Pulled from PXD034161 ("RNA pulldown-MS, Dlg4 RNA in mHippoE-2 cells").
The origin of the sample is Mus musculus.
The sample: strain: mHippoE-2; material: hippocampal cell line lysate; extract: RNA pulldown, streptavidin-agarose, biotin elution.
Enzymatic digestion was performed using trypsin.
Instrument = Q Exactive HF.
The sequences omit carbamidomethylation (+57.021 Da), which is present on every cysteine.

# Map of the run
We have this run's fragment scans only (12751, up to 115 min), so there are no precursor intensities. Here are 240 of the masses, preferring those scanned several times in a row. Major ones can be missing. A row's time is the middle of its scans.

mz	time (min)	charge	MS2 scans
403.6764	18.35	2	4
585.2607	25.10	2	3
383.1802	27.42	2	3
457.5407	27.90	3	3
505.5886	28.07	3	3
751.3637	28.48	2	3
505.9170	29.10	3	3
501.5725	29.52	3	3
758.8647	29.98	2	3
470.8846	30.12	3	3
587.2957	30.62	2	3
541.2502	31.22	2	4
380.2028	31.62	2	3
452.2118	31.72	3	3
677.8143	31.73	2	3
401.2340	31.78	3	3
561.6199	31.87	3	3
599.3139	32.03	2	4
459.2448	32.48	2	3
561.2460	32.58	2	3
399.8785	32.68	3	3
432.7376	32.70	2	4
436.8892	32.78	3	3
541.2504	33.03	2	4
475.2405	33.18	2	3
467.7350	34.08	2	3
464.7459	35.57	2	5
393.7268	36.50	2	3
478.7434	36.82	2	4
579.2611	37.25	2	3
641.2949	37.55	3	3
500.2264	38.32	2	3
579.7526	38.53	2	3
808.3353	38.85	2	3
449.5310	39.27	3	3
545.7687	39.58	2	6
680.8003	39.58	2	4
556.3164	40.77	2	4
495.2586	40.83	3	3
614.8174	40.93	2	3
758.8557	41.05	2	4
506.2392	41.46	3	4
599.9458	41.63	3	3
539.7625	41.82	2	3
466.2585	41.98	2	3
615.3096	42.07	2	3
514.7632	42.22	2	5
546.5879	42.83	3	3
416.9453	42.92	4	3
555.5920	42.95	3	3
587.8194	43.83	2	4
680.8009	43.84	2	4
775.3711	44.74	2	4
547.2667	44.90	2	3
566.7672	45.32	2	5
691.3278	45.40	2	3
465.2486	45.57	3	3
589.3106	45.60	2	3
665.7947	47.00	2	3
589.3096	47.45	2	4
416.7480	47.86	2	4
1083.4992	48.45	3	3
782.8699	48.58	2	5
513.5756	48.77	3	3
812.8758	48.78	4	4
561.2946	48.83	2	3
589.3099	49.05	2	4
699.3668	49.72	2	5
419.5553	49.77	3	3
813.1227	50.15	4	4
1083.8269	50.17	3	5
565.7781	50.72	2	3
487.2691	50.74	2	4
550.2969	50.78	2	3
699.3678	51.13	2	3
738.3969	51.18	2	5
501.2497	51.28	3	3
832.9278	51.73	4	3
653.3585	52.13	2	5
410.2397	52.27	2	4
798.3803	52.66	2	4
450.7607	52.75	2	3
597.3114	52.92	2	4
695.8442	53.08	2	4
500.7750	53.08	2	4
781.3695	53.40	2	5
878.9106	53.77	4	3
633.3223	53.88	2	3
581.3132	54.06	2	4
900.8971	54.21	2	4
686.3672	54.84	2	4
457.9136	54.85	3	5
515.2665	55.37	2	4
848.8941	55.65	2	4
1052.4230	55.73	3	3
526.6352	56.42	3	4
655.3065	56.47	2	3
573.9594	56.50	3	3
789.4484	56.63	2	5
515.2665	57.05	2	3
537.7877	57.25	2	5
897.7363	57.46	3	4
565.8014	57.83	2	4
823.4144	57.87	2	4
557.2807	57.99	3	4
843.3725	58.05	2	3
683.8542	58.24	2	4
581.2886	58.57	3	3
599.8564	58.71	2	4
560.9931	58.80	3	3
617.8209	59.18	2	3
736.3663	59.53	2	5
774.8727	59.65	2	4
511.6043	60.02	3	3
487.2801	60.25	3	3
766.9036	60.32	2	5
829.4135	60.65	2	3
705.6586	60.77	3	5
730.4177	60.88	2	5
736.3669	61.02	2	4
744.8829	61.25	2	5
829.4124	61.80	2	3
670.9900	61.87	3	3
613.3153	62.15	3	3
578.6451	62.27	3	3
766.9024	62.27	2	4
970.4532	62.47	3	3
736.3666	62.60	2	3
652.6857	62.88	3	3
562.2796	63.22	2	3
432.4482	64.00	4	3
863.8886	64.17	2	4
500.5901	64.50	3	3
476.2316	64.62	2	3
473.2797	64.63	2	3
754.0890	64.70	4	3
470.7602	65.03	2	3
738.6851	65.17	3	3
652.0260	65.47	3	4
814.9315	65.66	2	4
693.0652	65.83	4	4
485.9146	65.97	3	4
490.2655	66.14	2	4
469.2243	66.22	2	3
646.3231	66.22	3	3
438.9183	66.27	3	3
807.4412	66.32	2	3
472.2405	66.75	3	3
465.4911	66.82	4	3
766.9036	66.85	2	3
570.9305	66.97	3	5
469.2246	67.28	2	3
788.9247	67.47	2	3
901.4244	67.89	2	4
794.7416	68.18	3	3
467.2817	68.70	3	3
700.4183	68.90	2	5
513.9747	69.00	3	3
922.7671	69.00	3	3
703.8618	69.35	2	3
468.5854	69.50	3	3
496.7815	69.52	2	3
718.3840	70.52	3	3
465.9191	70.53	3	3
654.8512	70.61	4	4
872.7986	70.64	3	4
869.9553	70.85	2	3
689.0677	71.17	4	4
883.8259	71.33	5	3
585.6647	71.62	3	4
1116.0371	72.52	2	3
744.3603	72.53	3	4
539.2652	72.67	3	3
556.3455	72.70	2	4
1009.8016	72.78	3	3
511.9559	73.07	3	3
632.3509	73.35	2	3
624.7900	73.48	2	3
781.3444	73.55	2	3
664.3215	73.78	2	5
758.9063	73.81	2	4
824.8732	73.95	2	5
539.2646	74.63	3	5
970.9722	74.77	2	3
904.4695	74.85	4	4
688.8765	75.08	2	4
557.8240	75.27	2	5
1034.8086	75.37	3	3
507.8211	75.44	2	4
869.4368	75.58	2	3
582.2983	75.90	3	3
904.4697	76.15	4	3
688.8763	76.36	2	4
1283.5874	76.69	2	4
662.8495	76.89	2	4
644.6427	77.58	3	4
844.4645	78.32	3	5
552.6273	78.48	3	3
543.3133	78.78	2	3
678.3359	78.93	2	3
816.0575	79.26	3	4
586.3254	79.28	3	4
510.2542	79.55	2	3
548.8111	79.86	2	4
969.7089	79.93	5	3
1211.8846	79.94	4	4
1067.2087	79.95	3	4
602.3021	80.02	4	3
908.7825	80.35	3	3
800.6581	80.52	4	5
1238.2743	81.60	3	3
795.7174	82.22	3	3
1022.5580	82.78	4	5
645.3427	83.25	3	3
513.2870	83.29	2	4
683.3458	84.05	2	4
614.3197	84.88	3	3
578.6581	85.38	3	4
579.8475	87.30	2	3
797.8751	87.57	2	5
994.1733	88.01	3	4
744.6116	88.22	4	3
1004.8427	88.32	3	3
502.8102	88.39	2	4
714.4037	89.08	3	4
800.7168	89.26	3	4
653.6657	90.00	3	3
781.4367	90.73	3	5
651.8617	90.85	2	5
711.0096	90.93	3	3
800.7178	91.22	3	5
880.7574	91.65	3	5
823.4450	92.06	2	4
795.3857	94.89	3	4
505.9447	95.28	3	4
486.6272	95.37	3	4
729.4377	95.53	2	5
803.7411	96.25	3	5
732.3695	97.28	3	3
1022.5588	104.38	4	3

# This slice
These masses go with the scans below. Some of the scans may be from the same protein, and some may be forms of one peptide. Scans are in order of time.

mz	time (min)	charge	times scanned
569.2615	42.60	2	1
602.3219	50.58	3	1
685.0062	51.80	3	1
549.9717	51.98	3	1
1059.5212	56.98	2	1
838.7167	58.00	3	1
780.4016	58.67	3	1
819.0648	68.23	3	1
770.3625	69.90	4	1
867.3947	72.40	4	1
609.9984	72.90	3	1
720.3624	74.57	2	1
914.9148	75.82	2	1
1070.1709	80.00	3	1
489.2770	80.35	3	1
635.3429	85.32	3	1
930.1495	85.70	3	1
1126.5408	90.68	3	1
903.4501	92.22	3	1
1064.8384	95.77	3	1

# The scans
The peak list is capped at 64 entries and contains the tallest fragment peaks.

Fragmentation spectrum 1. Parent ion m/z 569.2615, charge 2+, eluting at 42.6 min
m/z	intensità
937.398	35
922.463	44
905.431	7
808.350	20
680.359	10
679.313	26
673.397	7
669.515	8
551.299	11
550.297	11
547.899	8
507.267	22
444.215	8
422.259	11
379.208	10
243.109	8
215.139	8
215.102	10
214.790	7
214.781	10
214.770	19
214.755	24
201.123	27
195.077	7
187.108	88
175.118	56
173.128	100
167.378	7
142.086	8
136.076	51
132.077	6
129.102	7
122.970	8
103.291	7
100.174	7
Suggested sequence: SIEEGDGAFGR
How sure: secure
Next best: none close
Assignments: 173.13 -> a2, 175.12 -> y1, 201.12 -> b2, 379.21 -> y3, 507.27 -> y5, 679.31 -> y7, 808.35 -> y8, 937.40 -> y9

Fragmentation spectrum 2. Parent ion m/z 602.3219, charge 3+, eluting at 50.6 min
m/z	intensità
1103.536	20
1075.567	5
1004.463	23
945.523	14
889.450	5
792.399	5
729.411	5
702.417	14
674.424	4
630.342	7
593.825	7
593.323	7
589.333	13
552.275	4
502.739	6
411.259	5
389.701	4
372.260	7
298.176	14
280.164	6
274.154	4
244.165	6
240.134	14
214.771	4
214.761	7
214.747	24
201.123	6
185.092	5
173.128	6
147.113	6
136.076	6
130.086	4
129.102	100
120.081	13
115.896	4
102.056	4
Suggested sequence: unidentified

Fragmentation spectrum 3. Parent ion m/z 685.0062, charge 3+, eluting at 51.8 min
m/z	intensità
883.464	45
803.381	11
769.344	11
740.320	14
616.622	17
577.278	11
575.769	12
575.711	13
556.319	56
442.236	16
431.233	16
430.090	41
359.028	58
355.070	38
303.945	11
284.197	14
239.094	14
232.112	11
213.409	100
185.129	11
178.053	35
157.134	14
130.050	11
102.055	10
Suggested sequence: ALVM[+15.9949]PPNSQTDPTEPVGGAR
How sure: probable
Next best: none close
Assignments: 102.06 -> immonium E, 157.13 -> a2, 185.13 -> b2, 284.20 -> b3, 431.23 -> b4, 442.24 -> y9^2, 556.32 -> y6, 803.38 -> y16-NH3^2, 883.46 -> y9

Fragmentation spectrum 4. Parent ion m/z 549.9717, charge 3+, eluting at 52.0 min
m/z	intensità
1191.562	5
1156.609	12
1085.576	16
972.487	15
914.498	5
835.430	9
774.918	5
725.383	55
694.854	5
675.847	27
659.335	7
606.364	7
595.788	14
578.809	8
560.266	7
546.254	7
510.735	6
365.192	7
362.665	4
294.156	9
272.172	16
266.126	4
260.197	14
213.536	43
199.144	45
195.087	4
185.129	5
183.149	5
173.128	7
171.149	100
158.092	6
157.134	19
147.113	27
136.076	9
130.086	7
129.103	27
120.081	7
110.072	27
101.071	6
Suggested sequence: VVVGHALHNDFQALK
How sure: secure
Next best: none close
Assignments: 101.07 -> immonium Q, 110.07 -> immonium H, 120.08 -> immonium F, 129.10 -> y1-H2O, 130.09 -> y1-NH3, 147.11 -> y1, 157.13 -> int(AL-CO), 171.15 -> a2, 185.13 -> int(AL), 195.09 -> int(GH), 199.14 -> b2, 260.20 -> y2, 266.13 -> int(GHA), 294.16 -> int(VGH), 365.19 -> int(LHN), 578.81 -> y10^2, 606.36 -> y5, 659.34 -> b12^2, 675.85 -> y12^2, 694.85 -> b13^2, 725.38 -> y13^2, 774.92 -> y14^2, 835.43 -> y7, 972.49 -> y8, 1085.58 -> y9, 1156.61 -> y10

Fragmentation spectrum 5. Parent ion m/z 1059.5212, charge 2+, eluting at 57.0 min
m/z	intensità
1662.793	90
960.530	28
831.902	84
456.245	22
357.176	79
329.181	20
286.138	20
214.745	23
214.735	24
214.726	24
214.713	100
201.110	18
Suggested sequence: VAGEVPESTQCPSLTSLNTK
How sure: uncertain
Next best: none close
Assignments: 286.14 -> int(GEV), 329.18 -> a4, 357.18 -> b4, 456.25 -> b5, 831.90 -> y15^2, 960.53 -> y9, 1662.79 -> y15

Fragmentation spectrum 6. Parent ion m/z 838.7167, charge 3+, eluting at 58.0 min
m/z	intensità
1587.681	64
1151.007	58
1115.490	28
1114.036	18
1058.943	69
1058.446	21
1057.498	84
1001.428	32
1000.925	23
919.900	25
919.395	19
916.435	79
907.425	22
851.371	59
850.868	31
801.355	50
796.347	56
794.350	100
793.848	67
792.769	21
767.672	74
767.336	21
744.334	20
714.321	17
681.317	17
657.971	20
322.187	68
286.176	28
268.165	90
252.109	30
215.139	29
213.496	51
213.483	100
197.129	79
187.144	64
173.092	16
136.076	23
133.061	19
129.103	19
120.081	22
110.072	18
Suggested sequence: LTALDYHNPSGFNCKDETEFR
How sure: secure
Next best: none close
Assignments: 110.07 -> immonium H, 120.08 -> immonium F, 136.08 -> immonium Y, 187.14 -> a2, 197.13 -> b2-H2O, 215.14 -> b2, 268.17 -> b3-H2O, 286.18 -> b3, 322.19 -> y2, 681.32 -> y5, 767.34 -> y19^3, 793.85 -> y13^2, 794.35 -> y13^2+i, 796.35 -> y6, 850.87 -> y14^2, 851.37 -> y14^2+i, 919.40 -> y15^2, 919.90 -> y15^2+i, 1000.93 -> y16^2, 1001.43 -> y16^2+i, 1058.45 -> y17^2

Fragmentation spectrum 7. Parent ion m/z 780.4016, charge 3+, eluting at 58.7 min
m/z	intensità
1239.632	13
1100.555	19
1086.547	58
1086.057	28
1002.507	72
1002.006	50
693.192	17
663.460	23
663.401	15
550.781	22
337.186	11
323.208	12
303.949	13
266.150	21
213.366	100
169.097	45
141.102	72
Suggested sequence: APPAPPKPEPGEAPGVAQCMPLK
How sure: uncertain
Next best: none close
Assignments: 141.10 -> a2, 169.10 -> b2, 266.15 -> b3, 323.21 -> int(PPK), 337.19 -> b4, 550.78 -> y10^2, 1002.01 -> y19^2, 1002.51 -> y19^2+i, 1086.06 -> y21^2, 1100.56 -> y10, 1239.63 -> b13

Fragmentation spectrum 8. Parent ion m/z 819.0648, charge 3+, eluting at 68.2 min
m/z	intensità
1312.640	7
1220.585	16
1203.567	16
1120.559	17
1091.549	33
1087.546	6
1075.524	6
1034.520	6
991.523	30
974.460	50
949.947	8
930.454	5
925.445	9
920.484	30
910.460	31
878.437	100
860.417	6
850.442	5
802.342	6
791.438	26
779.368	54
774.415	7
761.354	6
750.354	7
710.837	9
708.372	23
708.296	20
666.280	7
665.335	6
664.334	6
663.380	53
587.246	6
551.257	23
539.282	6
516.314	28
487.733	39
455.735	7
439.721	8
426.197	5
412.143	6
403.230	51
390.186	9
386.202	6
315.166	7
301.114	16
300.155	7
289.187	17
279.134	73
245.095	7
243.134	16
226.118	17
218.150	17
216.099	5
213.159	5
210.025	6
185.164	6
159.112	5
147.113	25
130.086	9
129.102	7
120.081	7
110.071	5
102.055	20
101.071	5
Suggested sequence: AGSVELPASSPM[+15.9949]PQLPPDTLEM[+15.9949]R
How sure: probable
Next best: none close
Assignments: 101.07 -> a2, 102.06 -> immonium E, 216.10 -> b3, 315.17 -> b4, 426.20 -> b5-H2O, 455.74 -> y8-CH4SO^2, 487.73 -> y8^2, 539.28 -> b6-H2O, 665.34 -> y5, 910.46 -> y8-CH4SO, 949.95 -> y17^2, 974.46 -> y8, 1087.55 -> y9, 1120.56 -> y20^2, 1312.64 -> y11

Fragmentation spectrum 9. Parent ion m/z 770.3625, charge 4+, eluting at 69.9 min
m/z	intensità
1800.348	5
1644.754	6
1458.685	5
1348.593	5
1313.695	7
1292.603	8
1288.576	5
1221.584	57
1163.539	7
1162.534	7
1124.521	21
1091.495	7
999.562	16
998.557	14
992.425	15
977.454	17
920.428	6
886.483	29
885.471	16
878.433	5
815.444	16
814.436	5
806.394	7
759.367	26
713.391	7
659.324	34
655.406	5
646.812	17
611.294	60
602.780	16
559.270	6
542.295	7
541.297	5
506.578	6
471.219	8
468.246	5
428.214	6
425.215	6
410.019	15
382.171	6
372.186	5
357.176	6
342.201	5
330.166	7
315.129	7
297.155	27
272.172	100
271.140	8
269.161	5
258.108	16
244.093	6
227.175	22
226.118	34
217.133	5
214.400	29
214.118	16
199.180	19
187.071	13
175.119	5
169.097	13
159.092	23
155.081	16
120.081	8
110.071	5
Suggested sequence: GGVGEAVEEEHPGALEPGAAPFGNFPHYSR
How sure: probable
Next best: none close
Assignments: 110.07 -> immonium H, 120.08 -> immonium F, 175.12 -> y1, 214.12 -> b3, 226.12 -> int(PGA), 258.11 -> int(GEA), 271.14 -> b4, 297.16 -> int(PGAA), 330.17 -> y5^2, 357.18 -> int(VGEA), 382.17 -> b5-H2O, 425.22 -> y3, 468.25 -> int(PGALE), 471.22 -> b6, 506.58 -> y14^3, 602.78 -> y10-NH3^2, 611.29 -> y10^2, 646.81 -> y11^2, 659.32 -> y5, 759.37 -> y14^2, 806.39 -> y6, 920.43 -> y7, 977.45 -> y8, 1124.52 -> y9, 1221.58 -> y10, 1292.60 -> y11
Another precursor seems to contribute: LLDAQLATGGIVDPR/2 at m/z 769.93, with 227.18 -> b2, 272.17 -> y2, 342.20 -> b3, 541.30 -> b5, 713.39 -> y7, 814.44 -> y8, 998.56 -> y10

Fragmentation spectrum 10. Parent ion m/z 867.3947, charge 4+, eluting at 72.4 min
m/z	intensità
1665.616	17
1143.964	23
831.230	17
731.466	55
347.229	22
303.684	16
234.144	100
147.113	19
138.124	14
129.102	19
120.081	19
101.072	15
Suggested sequence: ECEHCDCLQGFQLTHSLGGGTGSGM[+15.9949]GTLLISK
How sure: uncertain
Next best: none close
Assignments: 101.07 -> immonium Q, 120.08 -> immonium F, 129.10 -> y1-H2O, 147.11 -> y1, 234.14 -> y2, 347.23 -> y3, 731.47 -> y7, 1143.96 -> b20^2

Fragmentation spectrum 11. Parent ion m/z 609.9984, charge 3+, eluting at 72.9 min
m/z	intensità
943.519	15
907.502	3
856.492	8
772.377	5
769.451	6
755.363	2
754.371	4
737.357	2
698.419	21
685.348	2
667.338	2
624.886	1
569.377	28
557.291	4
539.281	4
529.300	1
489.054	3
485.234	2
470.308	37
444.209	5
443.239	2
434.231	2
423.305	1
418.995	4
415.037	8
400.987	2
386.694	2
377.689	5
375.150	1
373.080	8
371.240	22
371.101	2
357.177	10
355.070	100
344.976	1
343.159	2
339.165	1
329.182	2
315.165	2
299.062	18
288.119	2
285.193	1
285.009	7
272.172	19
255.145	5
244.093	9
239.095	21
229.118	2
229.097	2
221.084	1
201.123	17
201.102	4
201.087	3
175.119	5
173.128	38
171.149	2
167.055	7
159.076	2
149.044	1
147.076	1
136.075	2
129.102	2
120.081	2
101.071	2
Suggested sequence: TVNELQSLSSAEVVVPR
How sure: secure
Next best: none close
Assignments: 101.07 -> immonium Q, 159.08 -> int(SA), 173.13 -> a2, 175.12 -> y1, 201.09 -> int(AE), 201.12 -> b2, 229.12 -> int(EV), 244.09 -> int(NE), 255.15 -> y2-NH3, 272.17 -> y2, 285.19 -> y5^2, 288.12 -> int(SAE), 315.17 -> b3, 329.18 -> int(LQS), 339.17 -> int(NEL-H2O), 343.16 -> int(VNE), 357.18 -> int(NEL), 371.24 -> y3, 375.15 -> int(SSAE), 444.21 -> b4, 470.31 -> y4, 485.23 -> int(NELQ), 529.30 -> a5, 539.28 -> b5-H2O, 557.29 -> b5, 569.38 -> y5, 667.34 -> b6-H2O, 685.35 -> b6, 698.42 -> y6, 754.37 -> b7-H2O, 755.36 -> b7-NH3, 769.45 -> y7, 772.38 -> b7, 856.49 -> y8, 943.52 -> y9

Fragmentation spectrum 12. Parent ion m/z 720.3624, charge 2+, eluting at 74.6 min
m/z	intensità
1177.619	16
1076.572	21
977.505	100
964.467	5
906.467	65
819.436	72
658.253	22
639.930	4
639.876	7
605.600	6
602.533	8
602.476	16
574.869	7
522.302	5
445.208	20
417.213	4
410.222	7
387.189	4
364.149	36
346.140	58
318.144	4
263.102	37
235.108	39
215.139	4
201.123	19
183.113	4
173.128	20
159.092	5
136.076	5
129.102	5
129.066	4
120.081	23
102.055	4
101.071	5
Suggested sequence: DFTVASPAEFVTR
How sure: secure
Next best: none close
Assignments: 102.06 -> immonium E, 120.08 -> immonium F, 173.13 -> int(TV-CO), 183.11 -> int(TV-H2O), 201.12 -> int(TV), 235.11 -> a2, 263.10 -> b2, 346.14 -> b3-H2O, 364.15 -> b3, 410.22 -> y7^2, 445.21 -> b4-H2O, 522.30 -> y4, 819.44 -> y7, 906.47 -> y8, 977.51 -> y9, 1076.57 -> y10, 1177.62 -> y11

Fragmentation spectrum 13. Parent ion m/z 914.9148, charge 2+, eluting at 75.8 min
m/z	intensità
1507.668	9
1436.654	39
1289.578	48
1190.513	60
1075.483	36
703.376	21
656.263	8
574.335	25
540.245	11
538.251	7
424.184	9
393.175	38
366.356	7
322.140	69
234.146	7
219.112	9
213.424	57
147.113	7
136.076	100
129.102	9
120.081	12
Suggested sequence: TGYAFVDCPDEGWALK
How sure: secure
Next best: none close
Assignments: 120.08 -> immonium F, 129.10 -> y1-H2O, 136.08 -> immonium Y, 147.11 -> y1, 219.11 -> int(AF), 322.14 -> b3, 393.18 -> b4, 538.25 -> y9^2, 540.25 -> b5, 574.34 -> y5, 656.26 -> int(PDEGWA), 703.38 -> y6, 1075.48 -> y9, 1190.51 -> y10, 1289.58 -> y11, 1436.65 -> y12, 1507.67 -> y13

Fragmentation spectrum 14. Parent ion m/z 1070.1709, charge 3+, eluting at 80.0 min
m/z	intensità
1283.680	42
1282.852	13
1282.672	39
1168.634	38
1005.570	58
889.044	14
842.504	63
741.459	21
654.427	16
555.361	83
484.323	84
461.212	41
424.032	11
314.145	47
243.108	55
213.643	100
Suggested sequence: NQAFIEM[+15.9949]NTEEAANTM[+15.9949]VNYYTSVAPVLR
How sure: probable
Next best: none close
Assignments: 243.11 -> b2, 314.15 -> b3, 461.21 -> b4, 484.32 -> y4, 555.36 -> y5, 654.43 -> y6, 741.46 -> y7, 842.50 -> y8, 1005.57 -> y9, 1168.63 -> y10, 1282.67 -> y11, 1283.68 -> y11+i

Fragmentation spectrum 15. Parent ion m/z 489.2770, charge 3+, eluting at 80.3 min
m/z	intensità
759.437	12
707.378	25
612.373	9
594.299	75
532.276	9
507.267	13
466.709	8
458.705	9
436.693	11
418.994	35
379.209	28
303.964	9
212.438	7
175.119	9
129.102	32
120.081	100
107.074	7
Suggested sequence: KVPLSSFLSQFGR
How sure: secure
Next best: none close
Assignments: 120.08 -> immonium F, 175.12 -> y1, 379.21 -> y3, 507.27 -> y4, 532.28 -> int(PLSSF), 594.30 -> y5, 612.37 -> b6, 707.38 -> y6, 759.44 -> b7

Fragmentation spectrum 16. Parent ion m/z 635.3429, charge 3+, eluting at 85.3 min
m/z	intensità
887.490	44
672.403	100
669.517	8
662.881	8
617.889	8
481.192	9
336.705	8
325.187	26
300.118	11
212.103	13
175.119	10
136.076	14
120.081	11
Suggested sequence: DTTYVPNLLSQPSSLIR
How sure: probable
Next best: none close
Assignments: 136.08 -> immonium Y, 175.12 -> y1, 212.10 -> int(PN), 300.12 -> b3-H2O, 325.19 -> int(PNL), 336.71 -> y6^2, 481.19 -> b4, 662.88 -> y12^2, 672.40 -> y6, 887.49 -> y8

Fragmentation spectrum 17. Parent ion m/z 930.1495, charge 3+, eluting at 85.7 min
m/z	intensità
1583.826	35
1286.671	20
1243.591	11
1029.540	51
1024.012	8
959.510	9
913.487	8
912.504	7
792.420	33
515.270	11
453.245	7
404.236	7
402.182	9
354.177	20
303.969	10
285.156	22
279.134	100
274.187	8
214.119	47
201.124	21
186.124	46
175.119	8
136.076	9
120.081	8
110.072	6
Suggested sequence: no peptide assigned

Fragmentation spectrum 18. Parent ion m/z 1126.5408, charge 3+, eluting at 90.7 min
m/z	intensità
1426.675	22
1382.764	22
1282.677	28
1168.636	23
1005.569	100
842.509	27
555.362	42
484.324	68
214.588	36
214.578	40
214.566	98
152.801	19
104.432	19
Suggested sequence: GKNQAFIEMNTEEAANTM[+15.9949]VNYYTSVAPVLR
How sure: outside chance
Next best: GKNQAFIEM[+15.9949]NTEEAANTMVNYYTSVAPVLR - outside chance
The doubt is over which residue is modified.
Assignments (top candidate): 484.32 -> y4, 555.36 -> y5, 842.51 -> y8, 1005.57 -> y9, 1168.64 -> y10, 1282.68 -> y11

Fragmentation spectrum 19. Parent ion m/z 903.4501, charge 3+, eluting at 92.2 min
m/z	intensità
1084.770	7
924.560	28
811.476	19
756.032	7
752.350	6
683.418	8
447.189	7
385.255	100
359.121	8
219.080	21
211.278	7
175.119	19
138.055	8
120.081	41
Suggested sequence: AM[+15.9949]IDSGASGNFIDQDFVIQNAIPLR
How sure: probable
Next best: none close
Assignments: 120.08 -> immonium F, 175.12 -> y1, 219.08 -> b2, 359.12 -> int(DQD), 385.26 -> y3, 447.19 -> b4, 683.42 -> y6, 811.48 -> y7, 924.56 -> y8

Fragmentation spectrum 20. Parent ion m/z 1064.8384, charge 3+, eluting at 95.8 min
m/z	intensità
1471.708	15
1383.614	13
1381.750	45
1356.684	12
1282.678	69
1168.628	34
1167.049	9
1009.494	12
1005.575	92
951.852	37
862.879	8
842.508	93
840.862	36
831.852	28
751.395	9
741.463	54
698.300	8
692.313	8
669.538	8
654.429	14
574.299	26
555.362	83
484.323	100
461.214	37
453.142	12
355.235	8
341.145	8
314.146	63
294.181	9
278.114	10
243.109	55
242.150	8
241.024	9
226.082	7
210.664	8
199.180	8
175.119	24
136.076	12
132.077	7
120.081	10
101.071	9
Relative to scan 14, the neutral mass is about 16.00 Da lighter. Shared peaks include that scan's y4, y5, y6, y7, y8, y9, y10 and y11.
Suggested sequence: NQAFIEM[+15.9949]NTEEAANTMVNYYTSVAPVLR
How sure: probable
Next best: NQAFIEMNTEEAANTM[+15.9949]VNYYTSVAPVLR - outside chance
The doubt is over which residue is modified.
Assignments (top candidate): 101.07 -> immonium Q, 120.08 -> immonium F, 136.08 -> immonium Y, 175.12 -> y1, 226.08 -> b2-NH3, 243.11 -> b2, 278.11 -> int(NY), 314.15 -> b3, 461.21 -> b4, 484.32 -> y4, 555.36 -> y5, 574.30 -> b5, 654.43 -> y6, 741.46 -> y7, 842.51 -> y8, 1005.58 -> y9, 1168.63 -> y10, 1282.68 -> y11, 1381.75 -> y12

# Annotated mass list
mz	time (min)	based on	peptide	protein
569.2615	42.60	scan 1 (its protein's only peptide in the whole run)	SIEEGDGAFGR	Gigyf1 (rests on one peptide)
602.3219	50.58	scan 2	unassigned	-
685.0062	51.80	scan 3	ALVM[+15.9949]PPNSQTDPTEPVGGAR	Peg10
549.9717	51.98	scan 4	VVVGHALHNDFQALK	Aen
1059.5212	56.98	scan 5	VAGEVPESTQCPSLTSLNTK (uncertain)	Aen, if the peptide is right
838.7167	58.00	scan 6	LTALDYHNPSGFNCKDETEFR	RTRAF
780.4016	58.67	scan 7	APPAPPKPEPGEAPGVAQCMPLK (uncertain)	Erf, if the peptide is right
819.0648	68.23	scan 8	AGSVELPASSPM[+15.9949]PQLPPDTLEM[+15.9949]R	Rpp25l
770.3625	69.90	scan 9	GGVGEAVEEEHPGALEPGAAPFGNFPHYSR	Bcdin3d
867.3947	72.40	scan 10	ECEHCDCLQGFQLTHSLGGGTGSGM[+15.9949]GTLLISK (uncertain)	Tubb6, if the peptide is right
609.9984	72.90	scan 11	TVNELQSLSSAEVVVPR	Igf2bp3
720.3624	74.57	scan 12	DFTVASPAEFVTR	Acaca (or a close relative)
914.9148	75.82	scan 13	TGYAFVDCPDEGWALK	Igf2bp3
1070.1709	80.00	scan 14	NQAFIEM[+15.9949]NTEEAANTM[+15.9949]VNYYTSVAPVLR	Ptbp1
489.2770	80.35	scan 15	KVPLSSFLSQFGR	Bcdin3d
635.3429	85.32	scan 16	DTTYVPNLLSQPSSLIR	Aen
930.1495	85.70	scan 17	unassigned	-
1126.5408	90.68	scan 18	GKNQAFIEMNTEEAANTM[+15.9949]VNYYTSVAPVLR (only a guess)	Ptbp1, if the peptide is right
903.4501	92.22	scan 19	AM[+15.9949]IDSGASGNFIDQDFVIQNAIPLR	Peg10
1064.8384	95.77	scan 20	NQAFIEM[+15.9949]NTEEAANTMVNYYTSVAPVLR (site uncertain)	Ptbp1

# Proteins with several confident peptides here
- Scans 3 and 19: 2 peptides of Retrotransposon-derived protein PEG10 (Peg10, Q7TN75). These scans cover residues 310-329 and 418-442 of its 958 residues.
- Scans 4 and 16: 2 peptides of Apoptosis-enhancing nuclease (Aen, Q9CZI9). These scans cover residues 188-202 and 212-228 of its 336 residues. Scan 5 may belong here too.
- Scans 9 and 15: 2 peptides of RNA 5'-monophosphate methyltransferase (Bcdin3d, Q91YP1). These scans cover residues 10-39 and 144-156 of its 285 residues.
- Scans 11 and 13: 2 peptides of Insulin-like growth factor 2 mRNA-binding protein 3 (Igf2bp3, Q9CPN8). These scans cover residues 37-52 and 509-525 of its 579 residues.